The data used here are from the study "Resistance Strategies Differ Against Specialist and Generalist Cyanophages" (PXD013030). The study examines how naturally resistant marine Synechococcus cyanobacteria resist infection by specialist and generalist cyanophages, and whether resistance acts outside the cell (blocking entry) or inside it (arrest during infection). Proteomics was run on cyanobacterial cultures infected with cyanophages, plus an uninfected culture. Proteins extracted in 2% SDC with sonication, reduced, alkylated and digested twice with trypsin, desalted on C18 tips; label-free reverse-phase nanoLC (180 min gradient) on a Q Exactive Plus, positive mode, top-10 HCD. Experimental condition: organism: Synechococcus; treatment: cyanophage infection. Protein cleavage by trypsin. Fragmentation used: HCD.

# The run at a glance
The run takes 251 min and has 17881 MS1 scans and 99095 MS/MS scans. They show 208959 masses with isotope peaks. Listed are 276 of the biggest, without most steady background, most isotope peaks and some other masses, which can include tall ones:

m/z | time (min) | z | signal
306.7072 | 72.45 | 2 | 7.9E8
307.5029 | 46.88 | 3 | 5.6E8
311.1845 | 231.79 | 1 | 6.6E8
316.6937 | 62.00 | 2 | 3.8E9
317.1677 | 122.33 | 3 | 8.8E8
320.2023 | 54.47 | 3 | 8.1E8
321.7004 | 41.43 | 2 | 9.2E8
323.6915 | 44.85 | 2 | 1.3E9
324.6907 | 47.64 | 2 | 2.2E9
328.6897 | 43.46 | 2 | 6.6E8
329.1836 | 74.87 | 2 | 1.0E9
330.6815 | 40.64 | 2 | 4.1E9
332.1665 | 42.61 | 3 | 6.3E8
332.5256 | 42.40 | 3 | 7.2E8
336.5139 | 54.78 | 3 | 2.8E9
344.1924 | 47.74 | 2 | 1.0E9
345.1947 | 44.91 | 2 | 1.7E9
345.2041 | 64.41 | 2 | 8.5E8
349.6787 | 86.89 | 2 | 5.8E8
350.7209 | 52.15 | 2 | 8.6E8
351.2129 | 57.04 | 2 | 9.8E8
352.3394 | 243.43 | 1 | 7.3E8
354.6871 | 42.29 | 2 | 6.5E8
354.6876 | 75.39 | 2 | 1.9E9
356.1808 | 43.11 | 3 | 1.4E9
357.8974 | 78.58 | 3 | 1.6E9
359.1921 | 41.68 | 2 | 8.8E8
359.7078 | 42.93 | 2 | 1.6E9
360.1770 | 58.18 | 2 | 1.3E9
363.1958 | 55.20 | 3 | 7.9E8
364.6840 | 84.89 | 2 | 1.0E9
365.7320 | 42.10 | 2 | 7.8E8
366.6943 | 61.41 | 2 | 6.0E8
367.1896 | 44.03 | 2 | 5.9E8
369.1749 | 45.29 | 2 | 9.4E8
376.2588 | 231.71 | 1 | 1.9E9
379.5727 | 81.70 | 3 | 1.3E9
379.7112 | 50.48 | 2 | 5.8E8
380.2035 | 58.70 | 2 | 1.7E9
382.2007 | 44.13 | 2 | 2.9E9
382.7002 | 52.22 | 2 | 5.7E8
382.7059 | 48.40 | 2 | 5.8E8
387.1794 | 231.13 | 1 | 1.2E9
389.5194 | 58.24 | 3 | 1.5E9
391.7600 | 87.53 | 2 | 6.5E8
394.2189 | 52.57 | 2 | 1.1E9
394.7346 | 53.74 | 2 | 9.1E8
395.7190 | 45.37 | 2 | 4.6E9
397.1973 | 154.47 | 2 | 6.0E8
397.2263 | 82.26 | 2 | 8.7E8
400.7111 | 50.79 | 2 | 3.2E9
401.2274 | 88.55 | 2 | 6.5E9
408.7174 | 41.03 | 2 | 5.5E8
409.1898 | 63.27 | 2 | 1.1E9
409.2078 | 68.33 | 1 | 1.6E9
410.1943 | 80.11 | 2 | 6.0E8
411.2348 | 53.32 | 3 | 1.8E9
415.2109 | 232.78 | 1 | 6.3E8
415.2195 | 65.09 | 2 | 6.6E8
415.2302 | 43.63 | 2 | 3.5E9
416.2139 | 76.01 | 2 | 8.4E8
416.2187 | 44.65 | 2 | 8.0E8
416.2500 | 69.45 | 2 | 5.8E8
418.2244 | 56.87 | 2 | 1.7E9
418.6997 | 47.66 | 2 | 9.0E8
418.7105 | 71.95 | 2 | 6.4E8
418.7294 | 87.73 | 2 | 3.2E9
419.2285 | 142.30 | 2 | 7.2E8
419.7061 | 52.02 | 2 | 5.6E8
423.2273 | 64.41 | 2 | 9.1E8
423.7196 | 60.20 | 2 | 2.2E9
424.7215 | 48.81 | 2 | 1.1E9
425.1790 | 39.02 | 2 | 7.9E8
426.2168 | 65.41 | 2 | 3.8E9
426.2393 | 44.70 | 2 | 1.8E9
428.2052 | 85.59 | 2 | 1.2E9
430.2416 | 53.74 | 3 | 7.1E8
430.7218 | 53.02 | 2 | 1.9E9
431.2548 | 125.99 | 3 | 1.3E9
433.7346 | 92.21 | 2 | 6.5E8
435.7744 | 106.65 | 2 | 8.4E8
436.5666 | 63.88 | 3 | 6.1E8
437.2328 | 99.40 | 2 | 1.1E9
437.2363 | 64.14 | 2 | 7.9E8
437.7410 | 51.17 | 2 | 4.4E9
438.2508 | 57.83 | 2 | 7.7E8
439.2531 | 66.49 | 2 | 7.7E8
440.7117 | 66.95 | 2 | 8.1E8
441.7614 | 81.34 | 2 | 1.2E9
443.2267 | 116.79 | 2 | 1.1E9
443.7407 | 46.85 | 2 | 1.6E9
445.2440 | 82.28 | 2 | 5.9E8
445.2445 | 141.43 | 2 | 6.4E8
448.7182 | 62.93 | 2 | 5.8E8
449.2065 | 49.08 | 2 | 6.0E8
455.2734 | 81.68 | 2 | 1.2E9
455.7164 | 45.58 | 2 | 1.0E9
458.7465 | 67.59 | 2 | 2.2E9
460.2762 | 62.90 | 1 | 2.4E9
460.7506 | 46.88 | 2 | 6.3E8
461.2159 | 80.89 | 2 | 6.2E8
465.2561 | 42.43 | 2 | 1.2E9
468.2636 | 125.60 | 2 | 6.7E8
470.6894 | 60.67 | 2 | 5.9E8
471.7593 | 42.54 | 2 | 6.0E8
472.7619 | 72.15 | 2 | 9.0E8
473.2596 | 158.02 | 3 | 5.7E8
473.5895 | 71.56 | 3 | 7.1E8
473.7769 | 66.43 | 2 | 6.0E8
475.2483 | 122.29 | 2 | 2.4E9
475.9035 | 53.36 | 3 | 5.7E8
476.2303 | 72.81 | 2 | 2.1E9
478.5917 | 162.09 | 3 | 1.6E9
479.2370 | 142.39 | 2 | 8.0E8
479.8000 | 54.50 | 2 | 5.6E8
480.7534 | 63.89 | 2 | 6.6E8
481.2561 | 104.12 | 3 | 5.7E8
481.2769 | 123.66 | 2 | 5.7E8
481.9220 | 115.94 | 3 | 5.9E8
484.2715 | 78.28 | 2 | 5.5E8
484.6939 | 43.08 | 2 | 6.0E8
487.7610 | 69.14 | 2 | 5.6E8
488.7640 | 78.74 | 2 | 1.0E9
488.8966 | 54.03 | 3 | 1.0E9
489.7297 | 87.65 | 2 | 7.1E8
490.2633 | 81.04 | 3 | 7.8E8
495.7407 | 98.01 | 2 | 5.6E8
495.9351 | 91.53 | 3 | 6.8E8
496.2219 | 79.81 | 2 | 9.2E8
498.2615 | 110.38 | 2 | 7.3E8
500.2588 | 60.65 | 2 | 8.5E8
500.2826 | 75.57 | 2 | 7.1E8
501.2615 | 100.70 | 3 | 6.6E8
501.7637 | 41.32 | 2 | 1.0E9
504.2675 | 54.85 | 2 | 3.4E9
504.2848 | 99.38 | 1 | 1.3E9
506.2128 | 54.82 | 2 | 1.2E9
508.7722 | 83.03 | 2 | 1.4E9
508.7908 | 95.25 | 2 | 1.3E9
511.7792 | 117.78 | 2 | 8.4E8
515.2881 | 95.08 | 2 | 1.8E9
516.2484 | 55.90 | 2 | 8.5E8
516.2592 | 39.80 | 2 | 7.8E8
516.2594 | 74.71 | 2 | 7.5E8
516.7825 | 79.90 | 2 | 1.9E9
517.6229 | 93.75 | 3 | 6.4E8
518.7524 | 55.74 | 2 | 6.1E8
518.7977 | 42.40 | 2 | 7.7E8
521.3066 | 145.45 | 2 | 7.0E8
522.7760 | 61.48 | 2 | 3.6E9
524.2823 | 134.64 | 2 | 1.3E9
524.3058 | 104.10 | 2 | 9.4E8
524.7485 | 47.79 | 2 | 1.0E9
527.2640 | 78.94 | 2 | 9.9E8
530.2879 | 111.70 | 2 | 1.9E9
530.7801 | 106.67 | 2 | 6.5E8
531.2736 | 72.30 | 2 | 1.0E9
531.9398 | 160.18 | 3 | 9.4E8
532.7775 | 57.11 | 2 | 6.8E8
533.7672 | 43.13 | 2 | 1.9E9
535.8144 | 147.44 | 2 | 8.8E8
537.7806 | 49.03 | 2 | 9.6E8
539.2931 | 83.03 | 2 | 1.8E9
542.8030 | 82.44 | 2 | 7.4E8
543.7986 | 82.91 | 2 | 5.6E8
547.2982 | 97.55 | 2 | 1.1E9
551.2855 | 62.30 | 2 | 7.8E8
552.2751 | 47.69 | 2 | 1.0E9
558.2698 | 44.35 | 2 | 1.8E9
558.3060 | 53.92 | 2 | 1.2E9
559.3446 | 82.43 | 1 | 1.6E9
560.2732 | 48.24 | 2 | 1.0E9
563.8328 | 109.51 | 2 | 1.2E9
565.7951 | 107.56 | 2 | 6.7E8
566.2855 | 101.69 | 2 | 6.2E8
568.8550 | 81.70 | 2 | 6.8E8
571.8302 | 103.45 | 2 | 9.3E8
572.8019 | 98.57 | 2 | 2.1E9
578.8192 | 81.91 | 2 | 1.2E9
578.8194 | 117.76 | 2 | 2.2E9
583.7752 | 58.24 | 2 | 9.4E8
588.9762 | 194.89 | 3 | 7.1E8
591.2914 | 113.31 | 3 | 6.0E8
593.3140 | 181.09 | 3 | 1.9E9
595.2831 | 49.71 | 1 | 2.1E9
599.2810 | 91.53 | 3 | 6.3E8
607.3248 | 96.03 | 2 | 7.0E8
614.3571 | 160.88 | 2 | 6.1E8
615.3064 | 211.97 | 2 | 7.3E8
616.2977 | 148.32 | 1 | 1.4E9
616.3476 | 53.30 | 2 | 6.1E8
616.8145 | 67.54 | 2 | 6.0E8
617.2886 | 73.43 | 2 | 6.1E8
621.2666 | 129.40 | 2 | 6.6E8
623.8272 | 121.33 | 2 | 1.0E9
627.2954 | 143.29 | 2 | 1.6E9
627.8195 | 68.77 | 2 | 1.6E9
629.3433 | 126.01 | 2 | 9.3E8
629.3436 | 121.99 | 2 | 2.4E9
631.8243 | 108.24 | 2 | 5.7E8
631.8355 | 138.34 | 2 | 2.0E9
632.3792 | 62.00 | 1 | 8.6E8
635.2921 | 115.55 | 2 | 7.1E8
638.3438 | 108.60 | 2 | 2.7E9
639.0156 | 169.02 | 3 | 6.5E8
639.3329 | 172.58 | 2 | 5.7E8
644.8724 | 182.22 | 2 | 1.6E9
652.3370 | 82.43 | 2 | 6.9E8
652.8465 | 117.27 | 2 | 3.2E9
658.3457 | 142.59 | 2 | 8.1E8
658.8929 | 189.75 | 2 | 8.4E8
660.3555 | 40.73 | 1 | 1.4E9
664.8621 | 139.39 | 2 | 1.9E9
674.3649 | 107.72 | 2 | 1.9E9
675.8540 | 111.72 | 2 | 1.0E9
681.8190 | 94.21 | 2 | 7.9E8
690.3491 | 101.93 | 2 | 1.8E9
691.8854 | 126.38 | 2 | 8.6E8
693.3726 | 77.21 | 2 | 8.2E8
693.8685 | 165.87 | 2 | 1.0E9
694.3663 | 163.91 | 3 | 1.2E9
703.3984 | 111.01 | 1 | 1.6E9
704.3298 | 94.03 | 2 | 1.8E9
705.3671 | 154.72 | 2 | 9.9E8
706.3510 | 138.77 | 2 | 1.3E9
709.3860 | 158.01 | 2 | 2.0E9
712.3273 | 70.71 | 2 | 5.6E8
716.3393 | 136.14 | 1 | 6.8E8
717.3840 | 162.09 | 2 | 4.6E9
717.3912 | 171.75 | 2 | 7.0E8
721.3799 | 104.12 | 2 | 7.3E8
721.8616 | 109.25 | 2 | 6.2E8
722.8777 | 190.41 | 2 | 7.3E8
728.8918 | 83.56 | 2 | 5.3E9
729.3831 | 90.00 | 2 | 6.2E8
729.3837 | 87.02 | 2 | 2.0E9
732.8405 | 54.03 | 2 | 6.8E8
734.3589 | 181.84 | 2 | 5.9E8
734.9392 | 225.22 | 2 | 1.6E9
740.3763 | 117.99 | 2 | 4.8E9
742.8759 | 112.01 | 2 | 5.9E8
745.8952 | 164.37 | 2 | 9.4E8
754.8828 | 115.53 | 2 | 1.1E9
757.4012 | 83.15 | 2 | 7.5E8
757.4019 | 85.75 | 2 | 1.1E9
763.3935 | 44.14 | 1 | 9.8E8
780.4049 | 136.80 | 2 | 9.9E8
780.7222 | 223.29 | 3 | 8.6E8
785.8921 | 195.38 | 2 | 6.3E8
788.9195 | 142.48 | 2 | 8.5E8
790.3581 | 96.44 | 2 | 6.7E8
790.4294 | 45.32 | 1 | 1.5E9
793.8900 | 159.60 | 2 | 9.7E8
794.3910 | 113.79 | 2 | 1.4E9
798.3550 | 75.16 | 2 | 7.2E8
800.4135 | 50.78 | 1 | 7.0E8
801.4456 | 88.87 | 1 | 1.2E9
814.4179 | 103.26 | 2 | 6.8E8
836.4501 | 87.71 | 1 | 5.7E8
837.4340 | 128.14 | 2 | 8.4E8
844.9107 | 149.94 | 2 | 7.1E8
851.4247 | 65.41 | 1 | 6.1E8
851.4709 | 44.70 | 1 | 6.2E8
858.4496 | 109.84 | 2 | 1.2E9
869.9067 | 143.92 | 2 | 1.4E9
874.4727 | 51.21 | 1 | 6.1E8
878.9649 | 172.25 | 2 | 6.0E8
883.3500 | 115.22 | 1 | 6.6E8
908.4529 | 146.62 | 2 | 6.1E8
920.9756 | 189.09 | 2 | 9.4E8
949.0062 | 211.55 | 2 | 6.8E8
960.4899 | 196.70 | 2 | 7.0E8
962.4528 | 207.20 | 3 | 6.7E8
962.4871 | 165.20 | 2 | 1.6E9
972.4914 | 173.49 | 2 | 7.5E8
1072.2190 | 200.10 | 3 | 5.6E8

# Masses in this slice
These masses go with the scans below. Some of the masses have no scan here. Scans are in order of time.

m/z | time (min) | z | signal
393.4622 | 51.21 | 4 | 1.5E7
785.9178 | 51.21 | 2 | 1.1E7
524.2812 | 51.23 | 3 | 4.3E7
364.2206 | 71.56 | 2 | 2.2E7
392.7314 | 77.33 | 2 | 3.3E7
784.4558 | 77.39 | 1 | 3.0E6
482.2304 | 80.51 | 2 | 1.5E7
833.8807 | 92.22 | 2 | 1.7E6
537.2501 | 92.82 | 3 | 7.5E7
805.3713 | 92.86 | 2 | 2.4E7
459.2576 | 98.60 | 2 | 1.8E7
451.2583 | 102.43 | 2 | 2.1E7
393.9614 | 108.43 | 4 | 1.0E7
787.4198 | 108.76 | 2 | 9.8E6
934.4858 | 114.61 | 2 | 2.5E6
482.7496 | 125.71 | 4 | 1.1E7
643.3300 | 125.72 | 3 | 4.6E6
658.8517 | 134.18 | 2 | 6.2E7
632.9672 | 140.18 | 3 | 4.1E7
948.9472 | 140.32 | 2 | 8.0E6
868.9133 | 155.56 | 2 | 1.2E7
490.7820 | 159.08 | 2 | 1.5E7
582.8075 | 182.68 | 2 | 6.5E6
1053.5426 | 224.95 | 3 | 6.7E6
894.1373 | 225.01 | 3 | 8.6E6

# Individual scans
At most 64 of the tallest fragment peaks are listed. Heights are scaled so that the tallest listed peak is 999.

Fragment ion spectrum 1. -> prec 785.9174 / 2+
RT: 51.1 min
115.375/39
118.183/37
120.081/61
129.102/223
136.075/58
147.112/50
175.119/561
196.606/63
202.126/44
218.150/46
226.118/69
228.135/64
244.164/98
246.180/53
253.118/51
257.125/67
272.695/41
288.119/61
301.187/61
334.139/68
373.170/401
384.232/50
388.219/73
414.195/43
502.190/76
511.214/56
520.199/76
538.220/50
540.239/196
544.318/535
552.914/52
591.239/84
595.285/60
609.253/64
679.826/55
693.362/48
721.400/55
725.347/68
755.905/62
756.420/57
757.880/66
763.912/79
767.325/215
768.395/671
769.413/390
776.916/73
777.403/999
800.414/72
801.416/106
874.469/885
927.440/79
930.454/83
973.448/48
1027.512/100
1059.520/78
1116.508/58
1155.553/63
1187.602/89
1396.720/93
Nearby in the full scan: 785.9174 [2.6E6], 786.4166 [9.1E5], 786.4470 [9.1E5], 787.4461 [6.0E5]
Peptide candidates:
1. INRKEEQEQLQR [99%]
Peak assignments: 175.119 (y1) | 228.135 (b2) | 384.232 (b3) | 544.318 (y4) | 776.916 (precursor-H2O 2+) | 777.403 (precursor-NH3 2+) | 801.416 (y6) | 930.454 (y7) | 1027.512 (b8) | 1059.520 (y8) | 1155.553 (b9) | 1187.602 (y9) | 1396.720 (b11)

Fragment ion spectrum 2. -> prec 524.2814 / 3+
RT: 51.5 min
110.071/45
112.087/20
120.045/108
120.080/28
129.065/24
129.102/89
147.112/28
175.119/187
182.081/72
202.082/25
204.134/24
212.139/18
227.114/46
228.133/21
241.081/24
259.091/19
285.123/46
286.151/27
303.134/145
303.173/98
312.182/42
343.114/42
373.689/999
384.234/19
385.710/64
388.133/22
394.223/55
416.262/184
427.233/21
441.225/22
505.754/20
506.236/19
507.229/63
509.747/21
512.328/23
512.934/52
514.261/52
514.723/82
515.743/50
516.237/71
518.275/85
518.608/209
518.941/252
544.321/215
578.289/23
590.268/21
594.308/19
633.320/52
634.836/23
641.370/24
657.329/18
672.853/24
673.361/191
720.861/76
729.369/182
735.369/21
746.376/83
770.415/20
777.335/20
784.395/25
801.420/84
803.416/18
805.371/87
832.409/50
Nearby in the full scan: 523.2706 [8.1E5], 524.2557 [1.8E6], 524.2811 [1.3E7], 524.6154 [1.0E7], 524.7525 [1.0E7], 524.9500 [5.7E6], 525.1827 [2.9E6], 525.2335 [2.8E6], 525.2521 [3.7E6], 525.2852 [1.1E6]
Same neutral mass as scan 1, in a different charge state and at about the same time. Shared peaks include that scan's b2, b3, y1, y4 and y6.
Peptide candidates:
1. INRKEEQEQLQR [99%]
Peak assignments: 112.087 (immonium R-NH3) | 175.119 (y1) | 228.133 (b2) | 286.151 (y2-NH3) | 303.173 (y2) | 312.182 (b5-H2O 2+) | 384.234 (b3) | 385.710 (b6 2+) | 416.262 (y3) | 441.225 (b7-NH3 2+) | 505.754 (b8-NH3 2+) | 512.328 (b4) | 514.261 (b8 2+) | 518.275 (precursor-H2O 3+) | 518.608 (precursor-NH3 3+) | 518.941 (precursor-NH3 3+ 13C) | 544.321 (y4) | 578.289 (b9 2+) | 594.308 (y9 2+) | 634.836 (b10 2+) | 641.370 (b5) | 673.361 (y5) | 720.861 (y11-NH3 2+) | 729.369 (y11 2+) | 770.415 (b6) | 784.395 (y6-NH3) | 801.420 (y6)

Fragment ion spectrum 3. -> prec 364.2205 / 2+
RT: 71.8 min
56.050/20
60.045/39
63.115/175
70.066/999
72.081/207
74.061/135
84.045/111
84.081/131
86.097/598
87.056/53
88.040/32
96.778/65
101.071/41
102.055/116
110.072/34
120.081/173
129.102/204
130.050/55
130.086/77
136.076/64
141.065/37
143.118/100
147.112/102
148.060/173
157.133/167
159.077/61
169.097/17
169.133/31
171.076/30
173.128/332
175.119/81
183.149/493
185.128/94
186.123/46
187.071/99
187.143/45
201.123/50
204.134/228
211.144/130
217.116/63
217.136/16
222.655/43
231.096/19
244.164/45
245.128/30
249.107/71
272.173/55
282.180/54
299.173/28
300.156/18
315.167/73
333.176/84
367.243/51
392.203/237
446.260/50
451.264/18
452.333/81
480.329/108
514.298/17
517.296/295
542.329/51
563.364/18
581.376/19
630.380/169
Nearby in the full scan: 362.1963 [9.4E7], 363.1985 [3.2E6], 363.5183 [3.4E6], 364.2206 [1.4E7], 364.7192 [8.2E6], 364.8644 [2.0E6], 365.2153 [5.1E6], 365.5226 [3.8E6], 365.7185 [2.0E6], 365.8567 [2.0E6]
Peptide candidates:
1. PLALEGK [99%]
Peak assignments: 70.066 (immonium P) | 84.045 (immonium E-H2O) | 84.081 (immonium K-NH3) | 86.097 (immonium L/I) | 102.055 (immonium E) | 129.102 (y1-H2O) | 130.086 (y1-NH3) | 147.112 (y1) | 157.133 (int. LA-CO) | 159.077 (int. EG-CO) | 183.149 (a2) | 185.128 (int. LA) | 186.123 (y2-H2O) | 187.071 (int. EG) | 204.134 (y2) | 211.144 (b2) | 282.180 (b3) | 300.156 (int. LEG) | 315.167 (y3-H2O) | 333.176 (y3) | 446.260 (y4) | 517.296 (y5) | 630.380 (y6)

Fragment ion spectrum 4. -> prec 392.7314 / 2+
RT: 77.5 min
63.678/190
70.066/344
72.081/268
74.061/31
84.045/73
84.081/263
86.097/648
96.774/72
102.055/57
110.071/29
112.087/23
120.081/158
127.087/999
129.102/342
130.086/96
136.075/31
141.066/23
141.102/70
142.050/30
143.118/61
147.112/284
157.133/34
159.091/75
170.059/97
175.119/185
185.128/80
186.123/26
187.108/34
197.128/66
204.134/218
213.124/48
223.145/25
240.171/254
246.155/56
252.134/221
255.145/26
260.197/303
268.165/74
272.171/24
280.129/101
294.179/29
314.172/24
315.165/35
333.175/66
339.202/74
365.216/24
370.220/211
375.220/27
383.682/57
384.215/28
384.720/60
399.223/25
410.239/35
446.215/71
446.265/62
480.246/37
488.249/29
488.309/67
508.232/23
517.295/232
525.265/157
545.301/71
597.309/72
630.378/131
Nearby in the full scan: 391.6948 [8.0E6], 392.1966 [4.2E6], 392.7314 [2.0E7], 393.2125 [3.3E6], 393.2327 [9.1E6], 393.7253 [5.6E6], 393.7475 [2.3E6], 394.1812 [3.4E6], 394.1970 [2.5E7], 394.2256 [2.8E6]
Against scan 3, the neutral mass is about 57.02 Da heavier. Recurring here: scan 3's y1, y2, y3, y4, y5 and y6. Moved by the same mass: that scan's b2 to 268.165, b3 to 339.202.
Peptide candidates:
1. [Carbamidomethyl]-PLALEGK [85%]
Peak assignments: 70.066 (immonium P) | 84.045 (immonium E-H2O) | 84.081 (immonium K-NH3) | 86.097 (immonium L/I) | 102.055 (immonium E) | 127.087 (a1) | 129.102 (y1-H2O) | 130.086 (y1-NH3) | 147.112 (y1) | 157.133 (int. LA-CO) | 185.128 (int. LA) | 186.123 (y2-H2O) | 187.108 (y2-NH3) | 204.134 (y2) | 240.171 (a2) | 268.165 (b2) | 314.172 (int. ALE) | 315.165 (y3-H2O) | 333.175 (y3) | 339.202 (b3) | 384.215 (precursor-NH3 2+) | 446.265 (y4) | 517.295 (y5) | 630.378 (y6)

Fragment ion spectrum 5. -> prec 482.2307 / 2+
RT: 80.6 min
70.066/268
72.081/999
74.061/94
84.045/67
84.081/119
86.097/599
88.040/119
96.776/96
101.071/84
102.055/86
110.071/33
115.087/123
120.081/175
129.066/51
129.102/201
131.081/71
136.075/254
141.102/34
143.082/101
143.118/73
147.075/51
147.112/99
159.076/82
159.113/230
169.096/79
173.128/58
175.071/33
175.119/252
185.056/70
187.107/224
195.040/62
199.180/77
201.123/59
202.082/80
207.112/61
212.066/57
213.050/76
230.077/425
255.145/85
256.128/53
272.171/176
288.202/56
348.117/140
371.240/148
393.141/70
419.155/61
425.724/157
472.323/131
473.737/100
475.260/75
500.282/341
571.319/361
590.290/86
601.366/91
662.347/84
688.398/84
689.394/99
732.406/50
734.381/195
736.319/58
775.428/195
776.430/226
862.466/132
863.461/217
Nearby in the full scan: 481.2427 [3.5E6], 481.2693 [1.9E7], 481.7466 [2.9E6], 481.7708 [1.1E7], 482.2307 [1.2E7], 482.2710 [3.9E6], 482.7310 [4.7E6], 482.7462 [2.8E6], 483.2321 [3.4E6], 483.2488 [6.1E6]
Peptide candidates:
1. DNYAEVPR [99%]
Peak assignments: 70.066 (immonium P) | 72.081 (immonium V) | 84.045 (immonium E-H2O) | 88.040 (a1) | 102.055 (immonium E) | 136.075 (immonium Y) | 175.119 (y1) | 202.082 (a2) | 212.066 (b2-H2O) | 213.050 (b2-NH3) | 230.077 (b2) | 255.145 (y2-NH3) | 272.171 (y2) | 371.240 (y3) | 393.141 (b3) | 500.282 (y4) | 571.319 (y5) | 734.381 (y6)

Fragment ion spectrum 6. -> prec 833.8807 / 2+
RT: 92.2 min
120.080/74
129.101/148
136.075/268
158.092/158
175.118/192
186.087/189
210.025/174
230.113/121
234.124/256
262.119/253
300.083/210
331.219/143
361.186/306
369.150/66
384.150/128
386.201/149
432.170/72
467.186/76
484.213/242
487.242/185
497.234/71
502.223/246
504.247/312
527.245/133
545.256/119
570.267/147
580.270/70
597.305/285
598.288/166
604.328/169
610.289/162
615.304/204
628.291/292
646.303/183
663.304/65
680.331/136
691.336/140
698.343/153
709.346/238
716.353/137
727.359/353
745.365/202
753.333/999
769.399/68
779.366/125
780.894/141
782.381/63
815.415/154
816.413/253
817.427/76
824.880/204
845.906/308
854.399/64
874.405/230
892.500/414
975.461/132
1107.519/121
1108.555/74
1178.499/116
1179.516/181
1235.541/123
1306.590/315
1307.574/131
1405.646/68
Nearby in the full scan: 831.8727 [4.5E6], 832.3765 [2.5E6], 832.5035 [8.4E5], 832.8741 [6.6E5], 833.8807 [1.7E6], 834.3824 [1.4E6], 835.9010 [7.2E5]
Peptide candidates:
1. NFVAEC[Carbamidomethyl]EAGK[Carbamidomethyl]PEMK [35%]
Peak assignments: 120.080 (immonium F) | 129.101 (y1-H2O) | 234.124 (a2) | 262.119 (b2) | 361.186 (b3) | 504.247 (y4) | 817.427 (y7) | 824.880 (precursor-H2O 2+) | 1235.541 (y10) | 1306.590 (y11) | 1405.646 (y12)

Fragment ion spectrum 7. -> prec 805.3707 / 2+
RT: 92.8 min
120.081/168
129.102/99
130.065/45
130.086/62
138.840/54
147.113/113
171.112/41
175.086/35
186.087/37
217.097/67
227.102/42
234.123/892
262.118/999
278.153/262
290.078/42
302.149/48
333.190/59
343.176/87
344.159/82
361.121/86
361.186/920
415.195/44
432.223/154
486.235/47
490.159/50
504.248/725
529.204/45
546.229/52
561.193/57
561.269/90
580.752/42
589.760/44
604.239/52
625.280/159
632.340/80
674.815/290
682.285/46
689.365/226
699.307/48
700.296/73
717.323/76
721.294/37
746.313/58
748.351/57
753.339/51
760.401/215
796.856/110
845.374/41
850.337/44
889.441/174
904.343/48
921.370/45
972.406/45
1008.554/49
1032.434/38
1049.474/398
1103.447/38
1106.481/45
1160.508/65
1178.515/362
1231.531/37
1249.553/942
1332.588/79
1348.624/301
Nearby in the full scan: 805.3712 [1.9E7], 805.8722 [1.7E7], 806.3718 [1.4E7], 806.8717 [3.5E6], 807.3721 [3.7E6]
Peptide candidates:
1. NFVAEC[Carbamidomethyl]EAGKPEMK [99%]
Peak assignments: 120.081 (immonium F) | 129.102 (y1-H2O) | 130.086 (y1-NH3) | 147.113 (y1) | 171.112 (int. VA) | 227.102 (int. PE) | 234.123 (a2) | 262.118 (b2) | 278.153 (y2) | 290.078 (int. EC[Carbamidomethyl]) | 333.190 (a3) | 343.176 (b3-H2O) | 344.159 (b3-NH3) | 361.186 (b3) | 415.195 (b4-NH3) | 432.223 (b4) | 486.235 (y4-H2O) | 490.159 (int. AEC[Carbamidomethyl]E) | 504.248 (y4) | 561.269 (b5) | 580.752 (y10-H2O 2+) | 589.760 (y10 2+) | 625.280 (y11 2+) | 632.340 (y5) | 674.815 (y12 2+) | 689.365 (y6) | 721.294 (b6) | 748.351 (y13 2+) | 760.401 (y7) | 796.856 (precursor-NH3 2+) | 850.337 (b7) | 889.441 (y8) | 904.343 (b8-NH3) | 921.370 (b8) | 1049.474 (y9) | 1160.508 (y10-H2O) | 1178.515 (y10) | 1249.553 (y11) | 1332.588 (b12) | 1348.624 (y12)

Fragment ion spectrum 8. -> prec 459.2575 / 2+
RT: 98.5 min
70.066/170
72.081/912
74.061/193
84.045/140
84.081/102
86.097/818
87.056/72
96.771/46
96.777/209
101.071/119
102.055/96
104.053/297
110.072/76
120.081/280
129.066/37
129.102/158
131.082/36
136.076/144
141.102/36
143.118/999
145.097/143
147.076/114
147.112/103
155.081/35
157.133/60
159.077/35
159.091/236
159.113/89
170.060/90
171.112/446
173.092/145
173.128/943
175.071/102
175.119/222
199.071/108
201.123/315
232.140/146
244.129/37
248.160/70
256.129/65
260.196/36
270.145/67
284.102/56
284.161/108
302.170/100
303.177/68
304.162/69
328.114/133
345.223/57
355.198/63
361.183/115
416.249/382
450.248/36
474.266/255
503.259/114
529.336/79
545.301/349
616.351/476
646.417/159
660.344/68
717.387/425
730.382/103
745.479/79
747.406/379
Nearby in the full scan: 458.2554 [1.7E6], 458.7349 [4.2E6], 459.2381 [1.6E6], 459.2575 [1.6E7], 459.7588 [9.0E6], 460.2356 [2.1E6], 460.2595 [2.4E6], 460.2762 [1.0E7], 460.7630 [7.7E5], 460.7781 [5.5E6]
Peptide candidates:
1. SLTAAIEGR [99%]
Peak assignments: 74.061 (immonium T) | 84.045 (immonium E-H2O) | 86.097 (immonium L/I) | 102.055 (immonium E) | 173.128 (a2) | 175.119 (y1) | 201.123 (b2) | 232.140 (y2) | 244.129 (int. TAA) | 284.161 (b3-H2O) | 302.170 (b3) | 355.198 (b4-H2O) | 361.183 (y3) | 450.248 (precursor-H2O 2+) | 474.266 (y4) | 545.301 (y5) | 717.387 (y7)

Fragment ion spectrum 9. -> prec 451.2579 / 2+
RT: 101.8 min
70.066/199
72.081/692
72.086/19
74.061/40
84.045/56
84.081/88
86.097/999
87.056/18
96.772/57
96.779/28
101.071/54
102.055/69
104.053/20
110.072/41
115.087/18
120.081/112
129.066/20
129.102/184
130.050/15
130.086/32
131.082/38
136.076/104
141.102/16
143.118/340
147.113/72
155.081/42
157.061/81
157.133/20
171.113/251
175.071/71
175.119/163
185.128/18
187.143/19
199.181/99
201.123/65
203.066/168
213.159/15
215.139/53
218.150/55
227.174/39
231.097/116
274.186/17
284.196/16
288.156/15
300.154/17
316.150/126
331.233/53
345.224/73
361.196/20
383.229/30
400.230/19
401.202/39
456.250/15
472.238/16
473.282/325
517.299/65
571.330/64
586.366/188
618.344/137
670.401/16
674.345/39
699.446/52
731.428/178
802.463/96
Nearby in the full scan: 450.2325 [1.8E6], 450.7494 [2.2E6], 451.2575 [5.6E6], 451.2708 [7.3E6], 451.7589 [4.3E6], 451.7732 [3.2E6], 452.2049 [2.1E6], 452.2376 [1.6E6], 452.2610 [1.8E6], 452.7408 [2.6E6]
Peptide candidates:
1. SDLIQAVR [99%]
Peak assignments: 72.081 (immonium V) | 84.045 (immonium Q-NH3) | 86.097 (immonium L/I) | 101.071 (immonium Q) | 143.118 (int. AV-CO) | 171.113 (int. AV) | 175.071 (a2) | 175.119 (y1) | 199.181 (int. LI-CO) | 203.066 (b2) | 227.174 (int. LI) | 274.186 (y2) | 288.156 (a3) | 316.150 (b3) | 345.224 (y3) | 473.282 (y4) | 586.366 (y5) | 699.446 (y6)

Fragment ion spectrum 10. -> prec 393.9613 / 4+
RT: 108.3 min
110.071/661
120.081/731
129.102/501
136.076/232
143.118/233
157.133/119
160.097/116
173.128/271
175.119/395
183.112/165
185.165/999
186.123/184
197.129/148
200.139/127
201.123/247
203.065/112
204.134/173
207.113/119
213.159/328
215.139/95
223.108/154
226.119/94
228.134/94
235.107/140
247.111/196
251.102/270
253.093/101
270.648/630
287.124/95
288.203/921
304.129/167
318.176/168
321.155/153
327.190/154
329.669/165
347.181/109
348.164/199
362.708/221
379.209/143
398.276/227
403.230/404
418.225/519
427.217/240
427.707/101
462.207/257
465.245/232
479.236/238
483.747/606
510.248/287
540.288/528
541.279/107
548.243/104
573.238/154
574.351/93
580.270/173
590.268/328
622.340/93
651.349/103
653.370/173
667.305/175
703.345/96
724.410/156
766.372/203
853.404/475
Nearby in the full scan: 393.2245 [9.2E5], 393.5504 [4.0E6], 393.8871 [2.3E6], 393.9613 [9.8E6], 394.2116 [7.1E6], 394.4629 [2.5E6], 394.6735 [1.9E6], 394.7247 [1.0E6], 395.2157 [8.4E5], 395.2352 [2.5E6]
Peptide candidates:
1. QVHNQLEALHDLR [99%]
Peak assignments: 110.071 (immonium H) | 175.119 (y1) | 200.139 (a2) | 228.134 (b2) | 270.648 (y4 2+) | 288.203 (y2) | 327.190 (y5 2+) | 347.181 (b3-H2O) | 348.164 (b3-NH3) | 362.708 (y6 2+) | 403.230 (y3) | 418.225 (y7-H2O 2+) | 462.207 (b4-NH3) | 479.236 (b4) | 540.288 (y4) | 590.268 (b5-NH3) | 653.370 (y5) | 703.345 (b6-NH3) | 724.410 (y6)

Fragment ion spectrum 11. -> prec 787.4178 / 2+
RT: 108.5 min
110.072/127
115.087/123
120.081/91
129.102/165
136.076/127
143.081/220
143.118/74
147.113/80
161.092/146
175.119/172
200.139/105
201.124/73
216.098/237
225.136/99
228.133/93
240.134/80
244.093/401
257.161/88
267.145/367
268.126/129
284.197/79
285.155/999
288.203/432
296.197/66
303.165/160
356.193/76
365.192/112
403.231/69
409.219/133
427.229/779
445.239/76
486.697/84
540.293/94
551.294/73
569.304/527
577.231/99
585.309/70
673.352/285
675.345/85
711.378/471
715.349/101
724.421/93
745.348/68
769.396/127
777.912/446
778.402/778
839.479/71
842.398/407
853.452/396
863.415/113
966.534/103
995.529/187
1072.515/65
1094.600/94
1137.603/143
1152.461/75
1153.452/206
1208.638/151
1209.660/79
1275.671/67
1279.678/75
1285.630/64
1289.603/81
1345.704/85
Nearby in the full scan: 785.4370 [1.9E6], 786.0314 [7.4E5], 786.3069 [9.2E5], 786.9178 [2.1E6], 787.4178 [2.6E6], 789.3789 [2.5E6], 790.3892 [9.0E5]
Peptide candidates:
1. QVHNQLEALHDLR selected as M+1 [99%]
Peak assignments: 110.072 (immonium H) | 175.119 (y1) | 200.139 (a2) | 228.133 (b2) | 288.203 (y2) | 356.193 (int. NQL) | 365.192 (b3) | 403.231 (y3) | 427.229 (y7 2+) | 540.293 (y4) | 673.352 (y11 2+) | 724.421 (y6) | 777.912 (precursor-H2O 2+) | 778.402 (precursor-NH3 2+) | 853.452 (y7) | 966.534 (y8) | 1094.600 (y9) | 1208.638 (y10) | 1285.630 (b11) | 1345.704 (y11)

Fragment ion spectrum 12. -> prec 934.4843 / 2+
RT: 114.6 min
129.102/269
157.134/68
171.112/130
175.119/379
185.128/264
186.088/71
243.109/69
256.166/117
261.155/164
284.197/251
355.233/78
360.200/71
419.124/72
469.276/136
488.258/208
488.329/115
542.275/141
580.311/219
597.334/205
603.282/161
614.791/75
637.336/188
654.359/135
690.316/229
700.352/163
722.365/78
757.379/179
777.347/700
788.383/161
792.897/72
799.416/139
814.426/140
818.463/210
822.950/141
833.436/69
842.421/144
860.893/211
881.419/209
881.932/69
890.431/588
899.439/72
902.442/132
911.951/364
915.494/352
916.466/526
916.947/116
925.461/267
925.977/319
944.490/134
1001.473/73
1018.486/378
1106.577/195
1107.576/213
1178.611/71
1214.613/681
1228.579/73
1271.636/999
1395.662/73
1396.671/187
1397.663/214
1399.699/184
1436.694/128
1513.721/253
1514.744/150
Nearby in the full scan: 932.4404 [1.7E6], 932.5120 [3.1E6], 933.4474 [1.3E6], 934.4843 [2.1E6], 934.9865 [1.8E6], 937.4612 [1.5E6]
Peptide candidates:
1. LAVANQGPVQLSSDQGQR [99%]
Peak assignments: 157.134 (a2) | 171.112 (int. AV) | 175.119 (y1) | 185.128 (b2) | 186.088 (int. AN) | 243.109 (int. NQ) | 284.197 (b3) | 355.233 (b4) | 360.200 (y3) | 469.276 (b5) | 488.258 (y4) | 580.311 (b6-NH3) | 597.334 (b6) | 603.282 (y5) | 637.336 (b7-NH3) | 654.359 (b7) | 690.316 (y6) | 700.352 (y13 2+) | 757.379 (y14 2+) | 777.347 (y7) | 792.897 (y15 2+) | 842.421 (y16 2+) | 890.431 (y8) | 925.977 (precursor-NH3 2+) | 1001.473 (y9-NH3) | 1018.486 (y9) | 1214.613 (y11) | 1271.636 (y12) | 1399.699 (y13) | 1513.721 (y14)

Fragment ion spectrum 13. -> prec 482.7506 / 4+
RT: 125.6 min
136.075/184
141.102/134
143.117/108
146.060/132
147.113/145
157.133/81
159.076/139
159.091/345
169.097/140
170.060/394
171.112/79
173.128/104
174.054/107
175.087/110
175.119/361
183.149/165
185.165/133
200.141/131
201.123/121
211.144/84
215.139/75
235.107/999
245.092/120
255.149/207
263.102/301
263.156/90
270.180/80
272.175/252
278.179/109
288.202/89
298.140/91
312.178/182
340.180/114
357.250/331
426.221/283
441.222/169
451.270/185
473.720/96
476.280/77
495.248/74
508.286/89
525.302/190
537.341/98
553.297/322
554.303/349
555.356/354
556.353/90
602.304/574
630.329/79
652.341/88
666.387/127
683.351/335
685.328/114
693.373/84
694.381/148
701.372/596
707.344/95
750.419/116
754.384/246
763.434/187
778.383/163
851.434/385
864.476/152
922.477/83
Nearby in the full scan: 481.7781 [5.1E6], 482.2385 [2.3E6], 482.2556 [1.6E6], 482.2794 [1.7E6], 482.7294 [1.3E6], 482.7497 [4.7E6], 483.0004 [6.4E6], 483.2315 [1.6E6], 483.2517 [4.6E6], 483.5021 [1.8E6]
Peptide candidates:
1. WLSTNHGPIAPAELEHR [99%]
Peak assignments: 159.091 (immonium W) | 175.119 (y1) | 272.175 (a2) | 298.140 (int. PAE) | 312.178 (y2) | 426.221 (y7 2+) | 441.222 (y3) | 495.248 (b9-NH3 2+) | 554.303 (y4) | 602.304 (b5) | 683.351 (y5) | 754.384 (y6) | 851.434 (y7) | 922.477 (y8)

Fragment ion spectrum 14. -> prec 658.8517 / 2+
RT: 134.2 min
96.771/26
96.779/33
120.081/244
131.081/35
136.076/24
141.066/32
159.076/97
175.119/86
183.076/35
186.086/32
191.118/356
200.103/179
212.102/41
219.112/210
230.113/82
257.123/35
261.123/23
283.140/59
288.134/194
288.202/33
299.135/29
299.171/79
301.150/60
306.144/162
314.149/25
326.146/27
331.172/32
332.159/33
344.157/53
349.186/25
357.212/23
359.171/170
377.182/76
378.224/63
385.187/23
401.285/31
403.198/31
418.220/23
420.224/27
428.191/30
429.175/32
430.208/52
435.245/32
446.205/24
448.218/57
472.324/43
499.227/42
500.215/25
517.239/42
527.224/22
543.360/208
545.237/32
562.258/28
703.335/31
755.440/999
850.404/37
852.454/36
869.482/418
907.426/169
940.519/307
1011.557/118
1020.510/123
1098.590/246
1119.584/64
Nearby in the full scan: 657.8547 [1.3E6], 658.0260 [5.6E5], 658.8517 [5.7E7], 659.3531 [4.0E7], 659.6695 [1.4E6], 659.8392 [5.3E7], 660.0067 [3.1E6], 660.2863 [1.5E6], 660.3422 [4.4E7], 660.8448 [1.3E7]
Peptide candidates:
1. AFSAANPDAALIR [99%]
Peak assignments: 120.081 (immonium F) | 131.081 (int. SA-CO) | 141.066 (int. SA-H2O) | 159.076 (int. SA) | 175.119 (y1) | 186.086 (int. AN) | 191.118 (a2) | 212.102 (int. NP) | 219.112 (b2) | 230.113 (int. SAA) | 257.123 (int. AAN) | 283.140 (int. ANP) | 288.134 (b3-H2O) | 288.202 (y2) | 306.144 (b3) | 344.157 (int. SAAN) | 349.186 (a4) | 359.171 (b4-H2O) | 377.182 (b4) | 378.224 (y7 2+) | 401.285 (y3) | 420.224 (a5) | 430.208 (b5-H2O) | 435.245 (y8 2+) | 448.218 (b5) | 472.324 (y4) | 543.360 (y5) | 545.237 (b6-NH3) | 562.258 (b6) | 755.440 (y7) | 852.454 (y8-NH3) | 869.482 (y8) | 940.519 (y9) | 1011.557 (y10) | 1098.590 (y11)
Apparently also in the isolation window: AQVLGFEQDVGR, 2+, precursor 659.84. Ions: 200.103 (b2) | 299.171 (b3) | 703.335 (y6) | 850.404 (y7) | 907.426 (y8) | 1020.510 (y9) | 1119.584 (y10)

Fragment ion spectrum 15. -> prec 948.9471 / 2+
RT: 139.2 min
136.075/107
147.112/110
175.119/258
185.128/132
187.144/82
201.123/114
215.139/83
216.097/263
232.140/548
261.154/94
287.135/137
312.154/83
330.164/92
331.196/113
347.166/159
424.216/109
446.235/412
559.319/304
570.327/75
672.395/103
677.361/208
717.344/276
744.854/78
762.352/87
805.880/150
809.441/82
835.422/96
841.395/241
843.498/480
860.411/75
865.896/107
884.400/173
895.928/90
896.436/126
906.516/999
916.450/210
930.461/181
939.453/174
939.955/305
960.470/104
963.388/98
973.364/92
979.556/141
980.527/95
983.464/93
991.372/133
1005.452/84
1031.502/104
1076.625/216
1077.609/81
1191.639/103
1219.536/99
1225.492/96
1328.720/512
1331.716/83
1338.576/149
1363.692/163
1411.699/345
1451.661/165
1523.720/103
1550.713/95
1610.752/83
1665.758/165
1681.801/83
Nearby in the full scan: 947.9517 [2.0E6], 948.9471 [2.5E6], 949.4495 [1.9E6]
Peptide candidates:
1. SQASC[Carbamidomethyl]GDDGLPHLIVDGR [99%]
Peak assignments: 175.119 (y1) | 216.097 (b2) | 232.140 (y2) | 287.135 (b3) | 347.166 (y3) | 446.235 (y4) | 559.319 (y5) | 672.395 (y6) | 805.880 (y15 2+) | 841.395 (y16 2+) | 896.436 (y17-H2O 2+) | 906.516 (y8) | 939.955 (precursor-H2O 2+) | 963.388 (a10) | 973.364 (b10-H2O) | 991.372 (b10) | 1076.625 (y10) | 1191.639 (y11) | 1225.492 (b12) | 1338.576 (b13) | 1363.692 (y13) | 1451.661 (b14) | 1523.720 (y14) | 1550.713 (b15) | 1610.752 (y15) | 1665.758 (b16) | 1681.801 (y16)

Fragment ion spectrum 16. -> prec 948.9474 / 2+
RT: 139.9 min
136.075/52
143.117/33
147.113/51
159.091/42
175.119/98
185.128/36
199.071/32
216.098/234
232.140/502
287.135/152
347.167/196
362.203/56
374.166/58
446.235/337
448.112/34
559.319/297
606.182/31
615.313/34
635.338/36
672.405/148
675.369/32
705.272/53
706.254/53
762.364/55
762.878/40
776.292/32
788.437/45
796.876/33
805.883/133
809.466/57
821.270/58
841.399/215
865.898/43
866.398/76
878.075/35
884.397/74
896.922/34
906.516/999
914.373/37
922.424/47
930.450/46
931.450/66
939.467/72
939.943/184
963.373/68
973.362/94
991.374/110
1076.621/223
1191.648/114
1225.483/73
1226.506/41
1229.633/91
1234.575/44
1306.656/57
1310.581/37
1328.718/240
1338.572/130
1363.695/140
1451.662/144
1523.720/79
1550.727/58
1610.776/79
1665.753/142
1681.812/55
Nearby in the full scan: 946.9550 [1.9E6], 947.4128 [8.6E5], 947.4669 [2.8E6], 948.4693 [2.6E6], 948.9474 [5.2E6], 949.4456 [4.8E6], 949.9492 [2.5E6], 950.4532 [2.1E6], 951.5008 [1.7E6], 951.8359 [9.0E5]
The same precursor as scan 15. Recurring here: scan 15's y6, y8, y10, y11, y13, y14, y15 2+ and y16 2+.
Peptide candidates:
1. SQASC[Carbamidomethyl]GDDGLPHLIVDGR [99%]
Peak assignments: 175.119 (y1) | 199.071 (b2-NH3) | 216.098 (b2) | 232.140 (y2) | 287.135 (b3) | 347.167 (y3) | 374.166 (b4) | 446.235 (y4) | 448.112 (int. C[Carbamidomethyl]GDD) | 559.319 (y5) | 672.405 (y6) | 762.364 (y14 2+) | 796.876 (y15-H2O 2+) | 805.883 (y15 2+) | 809.466 (y7) | 821.270 (b8) | 841.399 (y16 2+) | 896.922 (y17-NH3 2+) | 906.516 (y8) | 939.943 (precursor-H2O 2+) | 973.362 (b10-H2O) | 991.374 (b10) | 1076.621 (y10) | 1191.648 (y11) | 1225.483 (b12) | 1310.581 (a13) | 1338.572 (b13) | 1363.695 (y13) | 1451.662 (b14) | 1523.720 (y14) | 1550.727 (b15) | 1665.753 (b16)

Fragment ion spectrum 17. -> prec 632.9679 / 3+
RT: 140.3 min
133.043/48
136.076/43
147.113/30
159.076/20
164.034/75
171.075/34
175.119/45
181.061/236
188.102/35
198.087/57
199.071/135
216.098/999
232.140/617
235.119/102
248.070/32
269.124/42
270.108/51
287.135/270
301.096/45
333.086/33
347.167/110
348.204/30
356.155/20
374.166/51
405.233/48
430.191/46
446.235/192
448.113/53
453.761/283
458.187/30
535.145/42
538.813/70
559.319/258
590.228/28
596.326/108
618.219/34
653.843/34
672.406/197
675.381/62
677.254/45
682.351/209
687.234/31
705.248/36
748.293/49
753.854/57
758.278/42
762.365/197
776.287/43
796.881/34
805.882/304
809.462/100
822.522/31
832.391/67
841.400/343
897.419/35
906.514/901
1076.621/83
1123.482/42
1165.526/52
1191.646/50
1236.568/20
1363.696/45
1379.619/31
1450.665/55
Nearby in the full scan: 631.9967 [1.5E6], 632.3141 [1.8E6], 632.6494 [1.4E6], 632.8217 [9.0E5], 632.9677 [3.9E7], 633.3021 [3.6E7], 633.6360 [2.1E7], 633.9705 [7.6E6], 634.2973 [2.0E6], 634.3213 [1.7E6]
The same neutral mass as scan 16, at another charge and at about the same time. The peaks in common include scan 16's y7, y8, y10, y11, y13, y14 2+, y15 2+ and y16 2+.
Peptide candidates:
1. SQASC[Carbamidomethyl]GDDGLPHLIVDGR [99%]
Peak assignments: 133.043 (immonium C(cam)) | 159.076 (int. AS) | 175.119 (y1) | 188.102 (a2) | 198.087 (b2-H2O) | 199.071 (b2-NH3) | 216.098 (b2) | 232.140 (y2) | 235.119 (int. PH) | 248.070 (int. SC[Carbamidomethyl]) | 269.124 (b3-H2O) | 270.108 (b3-NH3) | 287.135 (b3) | 333.086 (int. C[Carbamidomethyl]GD) | 347.167 (y3) | 348.204 (int. LPH) | 356.155 (b4-H2O) | 374.166 (b4) | 405.233 (y7 2+) | 446.235 (y4) | 448.113 (int. C[Carbamidomethyl]GDD) | 453.761 (y8 2+) | 538.813 (y10 2+) | 559.319 (y5) | 596.326 (y11 2+) | 653.843 (y12 2+) | 672.406 (y6) | 675.381 (int. PHLIVD) | 682.351 (y13 2+) | 753.854 (y14-NH3 2+) | 762.365 (y14 2+) | 796.881 (y15-H2O 2+) | 805.882 (y15 2+) | 809.462 (y7) | 832.391 (y16-H2O 2+) | 841.400 (y16 2+) | 906.514 (y8) | 1076.621 (y10) | 1191.646 (y11) | 1363.696 (y13)

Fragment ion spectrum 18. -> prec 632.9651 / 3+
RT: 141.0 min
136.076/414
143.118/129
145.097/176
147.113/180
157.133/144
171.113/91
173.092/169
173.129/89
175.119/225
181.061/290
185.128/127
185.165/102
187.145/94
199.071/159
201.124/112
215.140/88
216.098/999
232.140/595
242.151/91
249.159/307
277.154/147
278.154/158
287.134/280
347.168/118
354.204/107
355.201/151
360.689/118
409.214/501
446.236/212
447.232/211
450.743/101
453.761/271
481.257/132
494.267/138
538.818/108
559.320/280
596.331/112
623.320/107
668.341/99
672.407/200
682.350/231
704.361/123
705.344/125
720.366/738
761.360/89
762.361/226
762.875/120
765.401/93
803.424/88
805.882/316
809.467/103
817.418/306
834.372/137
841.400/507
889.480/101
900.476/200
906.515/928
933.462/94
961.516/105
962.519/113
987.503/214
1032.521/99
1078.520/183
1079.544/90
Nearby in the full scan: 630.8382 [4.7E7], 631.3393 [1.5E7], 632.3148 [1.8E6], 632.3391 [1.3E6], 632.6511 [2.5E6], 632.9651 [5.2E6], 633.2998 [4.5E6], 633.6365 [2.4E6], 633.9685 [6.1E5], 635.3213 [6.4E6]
Same neutral mass as scan 15, at another charge, but 2 min later. Shared peaks include scan 15's y2, y3, y4, y5, y6, y8, y15 2+ and y16 2+.
Peptide candidates:
1. SQASC[Carbamidomethyl]GDDGLPHLIVDGR [99%]
Peak assignments: 143.118 (int. GL-CO) | 171.113 (int. GL) | 175.119 (y1) | 199.071 (b2-NH3) | 216.098 (b2) | 232.140 (y2) | 287.134 (b3) | 347.168 (y3) | 446.236 (y4) | 453.761 (y8 2+) | 538.818 (y10 2+) | 559.320 (y5) | 596.331 (y11 2+) | 672.407 (y6) | 682.350 (y13 2+) | 762.361 (y14 2+) | 805.882 (y15 2+) | 809.467 (y7) | 841.400 (y16 2+) | 889.480 (y8-NH3) | 906.515 (y8)

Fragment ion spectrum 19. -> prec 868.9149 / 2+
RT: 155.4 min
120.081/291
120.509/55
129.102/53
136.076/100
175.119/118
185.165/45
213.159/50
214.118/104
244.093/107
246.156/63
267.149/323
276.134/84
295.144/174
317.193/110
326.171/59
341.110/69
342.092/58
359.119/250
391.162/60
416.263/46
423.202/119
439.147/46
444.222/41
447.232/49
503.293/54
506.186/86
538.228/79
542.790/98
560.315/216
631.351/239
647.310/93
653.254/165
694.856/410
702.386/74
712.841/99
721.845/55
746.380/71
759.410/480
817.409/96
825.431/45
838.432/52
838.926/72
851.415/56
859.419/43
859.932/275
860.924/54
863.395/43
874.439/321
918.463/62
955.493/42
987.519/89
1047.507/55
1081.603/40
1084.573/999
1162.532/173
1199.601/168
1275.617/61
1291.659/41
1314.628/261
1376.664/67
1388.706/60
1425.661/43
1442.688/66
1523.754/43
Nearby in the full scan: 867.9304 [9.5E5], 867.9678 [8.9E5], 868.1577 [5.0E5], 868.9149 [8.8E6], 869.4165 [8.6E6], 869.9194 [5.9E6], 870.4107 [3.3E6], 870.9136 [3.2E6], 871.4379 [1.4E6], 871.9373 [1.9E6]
Peptide candidates:
1. FFQDDPLDGAAGSVAAR [99%]
Peak assignments: 120.081 (immonium F) | 175.119 (y1) | 244.093 (int. QD) | 246.156 (y2) | 267.149 (a2) | 276.134 (int. FQ) | 295.144 (b2) | 317.193 (y3) | 326.171 (int. DPL) | 359.119 (int. QDD) | 391.162 (int. FQD) | 416.263 (y4) | 423.202 (b3) | 503.293 (y5) | 506.186 (int. FQDD) | 538.228 (b4) | 542.790 (y12 2+) | 560.315 (y6) | 631.351 (y7) | 653.254 (b5) | 702.386 (y8) | 712.841 (y15-H2O 2+) | 721.845 (y15 2+) | 759.410 (y9) | 863.395 (b7) | 874.439 (y10) | 987.519 (y11) | 1084.573 (y12) | 1199.601 (y13) | 1314.628 (y14) | 1425.661 (y15-NH3) | 1442.688 (y15)
Apparently also in the isolation window: VNFTIDETAVAEGGSAR, 2+, precursor 868.93. Ions: 214.118 (b2) | 447.232 (y5) | 647.310 (y7) | 746.380 (y8) | 918.463 (y10) | 1047.507 (y11) | 1162.532 (y12) | 1275.617 (y13) | 1376.664 (y14)

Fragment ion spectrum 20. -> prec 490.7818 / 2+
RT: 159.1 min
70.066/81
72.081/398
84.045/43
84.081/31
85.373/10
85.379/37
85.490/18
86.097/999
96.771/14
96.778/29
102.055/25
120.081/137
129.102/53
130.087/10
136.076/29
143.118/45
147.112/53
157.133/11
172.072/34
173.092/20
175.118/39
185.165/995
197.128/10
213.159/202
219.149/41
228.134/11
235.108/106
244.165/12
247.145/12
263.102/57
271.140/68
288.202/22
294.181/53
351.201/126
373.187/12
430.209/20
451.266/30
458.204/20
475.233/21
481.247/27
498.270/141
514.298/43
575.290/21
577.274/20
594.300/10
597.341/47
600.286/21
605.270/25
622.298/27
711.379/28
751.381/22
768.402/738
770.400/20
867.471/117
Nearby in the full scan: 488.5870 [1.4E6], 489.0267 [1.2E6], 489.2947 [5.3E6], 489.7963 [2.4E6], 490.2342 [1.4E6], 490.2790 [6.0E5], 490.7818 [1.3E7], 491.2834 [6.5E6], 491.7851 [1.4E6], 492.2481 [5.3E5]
Peptide candidates:
1. LVGNVFGFK [99%]
Peak assignments: 72.081 (immonium V) | 84.081 (immonium K-NH3) | 86.097 (immonium L/I) | 120.081 (immonium F) | 129.102 (y1-H2O) | 130.087 (y1-NH3) | 147.112 (y1) | 172.072 (int. GN) | 185.165 (a2) | 213.159 (b2) | 219.149 (int. VF-CO) | 247.145 (int. VF) | 271.140 (int. VGN) | 294.181 (y2) | 351.201 (y3) | 481.247 (y4-NH3) | 498.270 (y4) | 597.341 (y5) | 711.379 (y6) | 751.381 (y7-NH3) | 768.402 (y7) | 867.471 (y8)

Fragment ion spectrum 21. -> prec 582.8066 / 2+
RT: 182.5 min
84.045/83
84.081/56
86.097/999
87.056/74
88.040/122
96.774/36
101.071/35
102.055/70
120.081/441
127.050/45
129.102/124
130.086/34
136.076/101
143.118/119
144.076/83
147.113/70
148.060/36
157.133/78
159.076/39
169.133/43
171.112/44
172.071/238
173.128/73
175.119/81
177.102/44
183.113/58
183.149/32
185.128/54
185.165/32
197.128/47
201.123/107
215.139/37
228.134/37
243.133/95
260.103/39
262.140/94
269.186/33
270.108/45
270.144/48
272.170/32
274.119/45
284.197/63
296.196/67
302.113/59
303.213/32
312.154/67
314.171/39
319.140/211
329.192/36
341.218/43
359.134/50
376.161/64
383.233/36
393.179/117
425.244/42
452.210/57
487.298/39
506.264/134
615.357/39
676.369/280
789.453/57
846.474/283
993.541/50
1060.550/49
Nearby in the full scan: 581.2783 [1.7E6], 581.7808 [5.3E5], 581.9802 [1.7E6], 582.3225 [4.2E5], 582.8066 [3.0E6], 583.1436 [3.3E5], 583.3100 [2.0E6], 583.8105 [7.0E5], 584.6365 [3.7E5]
Peptide candidates:
1. NGFGIGILMDK [99%]
Peak assignments: 84.081 (immonium K-NH3) | 86.097 (immonium L/I) | 87.056 (a1) | 88.040 (immonium D) | 120.081 (immonium F) | 129.102 (y1-H2O) | 130.086 (y1-NH3) | 143.118 (int. GI-CO) | 144.076 (a2) | 147.113 (y1) | 171.112 (int. GI) | 172.071 (b2) | 228.134 (int. GIG) | 262.140 (y2) | 284.197 (int. IGI) | 302.113 (b3-NH3) | 319.140 (b3) | 341.218 (int. GIGI) | 359.134 (b4-NH3) | 376.161 (b4) | 393.179 (y3) | 506.264 (y4) | 676.369 (y6) | 789.453 (y7) | 846.474 (y8) | 993.541 (y9)

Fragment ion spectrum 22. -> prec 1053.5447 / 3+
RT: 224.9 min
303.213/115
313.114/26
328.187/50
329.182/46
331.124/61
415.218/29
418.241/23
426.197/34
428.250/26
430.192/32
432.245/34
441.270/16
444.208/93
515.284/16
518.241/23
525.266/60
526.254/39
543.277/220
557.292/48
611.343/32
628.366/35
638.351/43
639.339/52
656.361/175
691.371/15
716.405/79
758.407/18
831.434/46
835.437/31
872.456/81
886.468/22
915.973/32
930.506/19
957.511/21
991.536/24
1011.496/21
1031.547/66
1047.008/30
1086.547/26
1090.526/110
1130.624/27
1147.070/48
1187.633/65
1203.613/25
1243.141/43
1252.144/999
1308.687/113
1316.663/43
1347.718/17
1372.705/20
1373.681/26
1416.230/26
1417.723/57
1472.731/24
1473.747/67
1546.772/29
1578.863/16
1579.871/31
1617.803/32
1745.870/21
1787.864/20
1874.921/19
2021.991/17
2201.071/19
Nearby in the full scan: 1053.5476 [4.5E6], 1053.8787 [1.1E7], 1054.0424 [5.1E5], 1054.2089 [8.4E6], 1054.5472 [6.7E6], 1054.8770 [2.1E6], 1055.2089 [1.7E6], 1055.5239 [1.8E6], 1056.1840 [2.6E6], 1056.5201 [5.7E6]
Peptide candidates:
1. VLDSQIPLLSAFEQAETEGVTVDQAVDKR [99%]
Peak assignments: 303.213 (y2) | 313.114 (int. DSQ-H2O) | 328.187 (b3) | 329.182 (int. SQI) | 331.124 (int. DSQ) | 415.218 (b4) | 418.241 (y3) | 430.192 (int. QAET) | 444.208 (int. LDSQ) | 515.284 (a5) | 525.266 (b5-H2O) | 526.254 (b5-NH3) | 543.277 (b5) | 557.292 (y10-NH3 2+) | 628.366 (a6) | 638.351 (b6-H2O) | 639.339 (b6-NH3) | 656.361 (b6) | 716.405 (y6) | 831.434 (y7) | 930.506 (y8) | 1011.496 (y18 2+) | 1031.547 (y9) | 1047.008 (y19 2+) | 1090.526 (y20 2+) | 1130.624 (y10) | 1147.070 (y21 2+) | 1187.633 (y11) | 1203.613 (y22 2+) | 1243.141 (y23-H2O 2+) | 1252.144 (y23 2+) | 1308.687 (y24 2+) | 1316.663 (y12) | 1372.705 (y25 2+) | 1416.230 (y26 2+) | 1417.723 (y13) | 1473.747 (y27 2+) | 1546.772 (y14) | 1617.803 (y15) | 1745.870 (y16) | 1874.921 (y17) | 2021.991 (y18)

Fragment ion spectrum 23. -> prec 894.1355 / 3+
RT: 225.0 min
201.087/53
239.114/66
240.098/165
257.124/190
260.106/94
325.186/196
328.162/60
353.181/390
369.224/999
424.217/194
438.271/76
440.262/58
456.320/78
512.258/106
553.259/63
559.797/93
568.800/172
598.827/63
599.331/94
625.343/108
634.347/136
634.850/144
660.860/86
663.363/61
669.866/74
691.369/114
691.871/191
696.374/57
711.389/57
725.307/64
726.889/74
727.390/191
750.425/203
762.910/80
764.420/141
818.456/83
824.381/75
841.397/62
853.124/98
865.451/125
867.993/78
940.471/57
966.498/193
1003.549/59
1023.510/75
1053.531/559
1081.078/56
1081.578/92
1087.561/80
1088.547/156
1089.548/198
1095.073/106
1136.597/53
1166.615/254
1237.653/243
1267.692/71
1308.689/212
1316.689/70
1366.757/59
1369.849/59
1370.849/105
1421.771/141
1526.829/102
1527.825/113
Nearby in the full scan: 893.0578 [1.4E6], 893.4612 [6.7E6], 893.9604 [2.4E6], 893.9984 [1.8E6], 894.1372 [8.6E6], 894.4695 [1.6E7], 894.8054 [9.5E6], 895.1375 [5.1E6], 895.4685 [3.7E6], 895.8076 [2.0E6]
Peptide candidates:
1. QQLAEDGVVTILAAISTDGAM[Carbamidomethyl]VAPPR [40%]
Peak assignments: 239.114 (b2-H2O) | 240.098 (b2-NH3) | 257.124 (b2) | 353.181 (b3-NH3) | 369.224 (y3) | 424.217 (b4-NH3) | 440.262 (y4) | 553.259 (b5-NH3) | 725.307 (b7-NH3) | 727.390 (y6) | 824.381 (b8-NH3) | 841.397 (b8) | 940.471 (b9) | 1023.510 (b10-H2O) | 1136.597 (b11-H2O) | 1267.692 (b12)

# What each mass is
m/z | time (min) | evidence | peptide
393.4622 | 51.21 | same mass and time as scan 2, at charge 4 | INRKEEQEQLQR
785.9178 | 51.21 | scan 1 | INRKEEQEQLQR
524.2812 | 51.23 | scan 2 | INRKEEQEQLQR
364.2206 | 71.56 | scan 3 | PLALEGK
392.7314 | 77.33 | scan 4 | [Carbamidomethyl]-PLALEGK
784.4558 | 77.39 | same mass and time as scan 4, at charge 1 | [Carbamidomethyl]-PLALEGK
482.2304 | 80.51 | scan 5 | DNYAEVPR
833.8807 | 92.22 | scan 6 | NFVAEC[Carbamidomethyl]EAGK[Carbamidomethyl]PEMK (only a guess)
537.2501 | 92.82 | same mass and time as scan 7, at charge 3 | NFVAEC[Carbamidomethyl]EAGKPEMK
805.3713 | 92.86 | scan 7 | NFVAEC[Carbamidomethyl]EAGKPEMK
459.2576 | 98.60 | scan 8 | SLTAAIEGR
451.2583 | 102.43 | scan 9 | SDLIQAVR
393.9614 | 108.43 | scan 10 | QVHNQLEALHDLR
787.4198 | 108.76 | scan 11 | QVHNQLEALHDLR selected as M+1
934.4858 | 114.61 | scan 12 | LAVANQGPVQLSSDQGQR
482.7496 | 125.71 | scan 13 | WLSTNHGPIAPAELEHR
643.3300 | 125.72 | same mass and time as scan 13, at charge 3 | WLSTNHGPIAPAELEHR
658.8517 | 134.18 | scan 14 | AFSAANPDAALIR
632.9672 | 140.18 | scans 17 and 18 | SQASC[Carbamidomethyl]GDDGLPHLIVDGR
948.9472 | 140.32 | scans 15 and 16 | SQASC[Carbamidomethyl]GDDGLPHLIVDGR
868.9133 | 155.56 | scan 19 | FFQDDPLDGAAGSVAAR
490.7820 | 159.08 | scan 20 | LVGNVFGFK
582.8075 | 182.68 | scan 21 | NGFGIGILMDK
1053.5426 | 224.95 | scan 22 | VLDSQIPLLSAFEQAETEGVTVDQAVDKR
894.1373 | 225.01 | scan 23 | QQLAEDGVVTILAAISTDGAM[Carbamidomethyl]VAPPR (only a guess)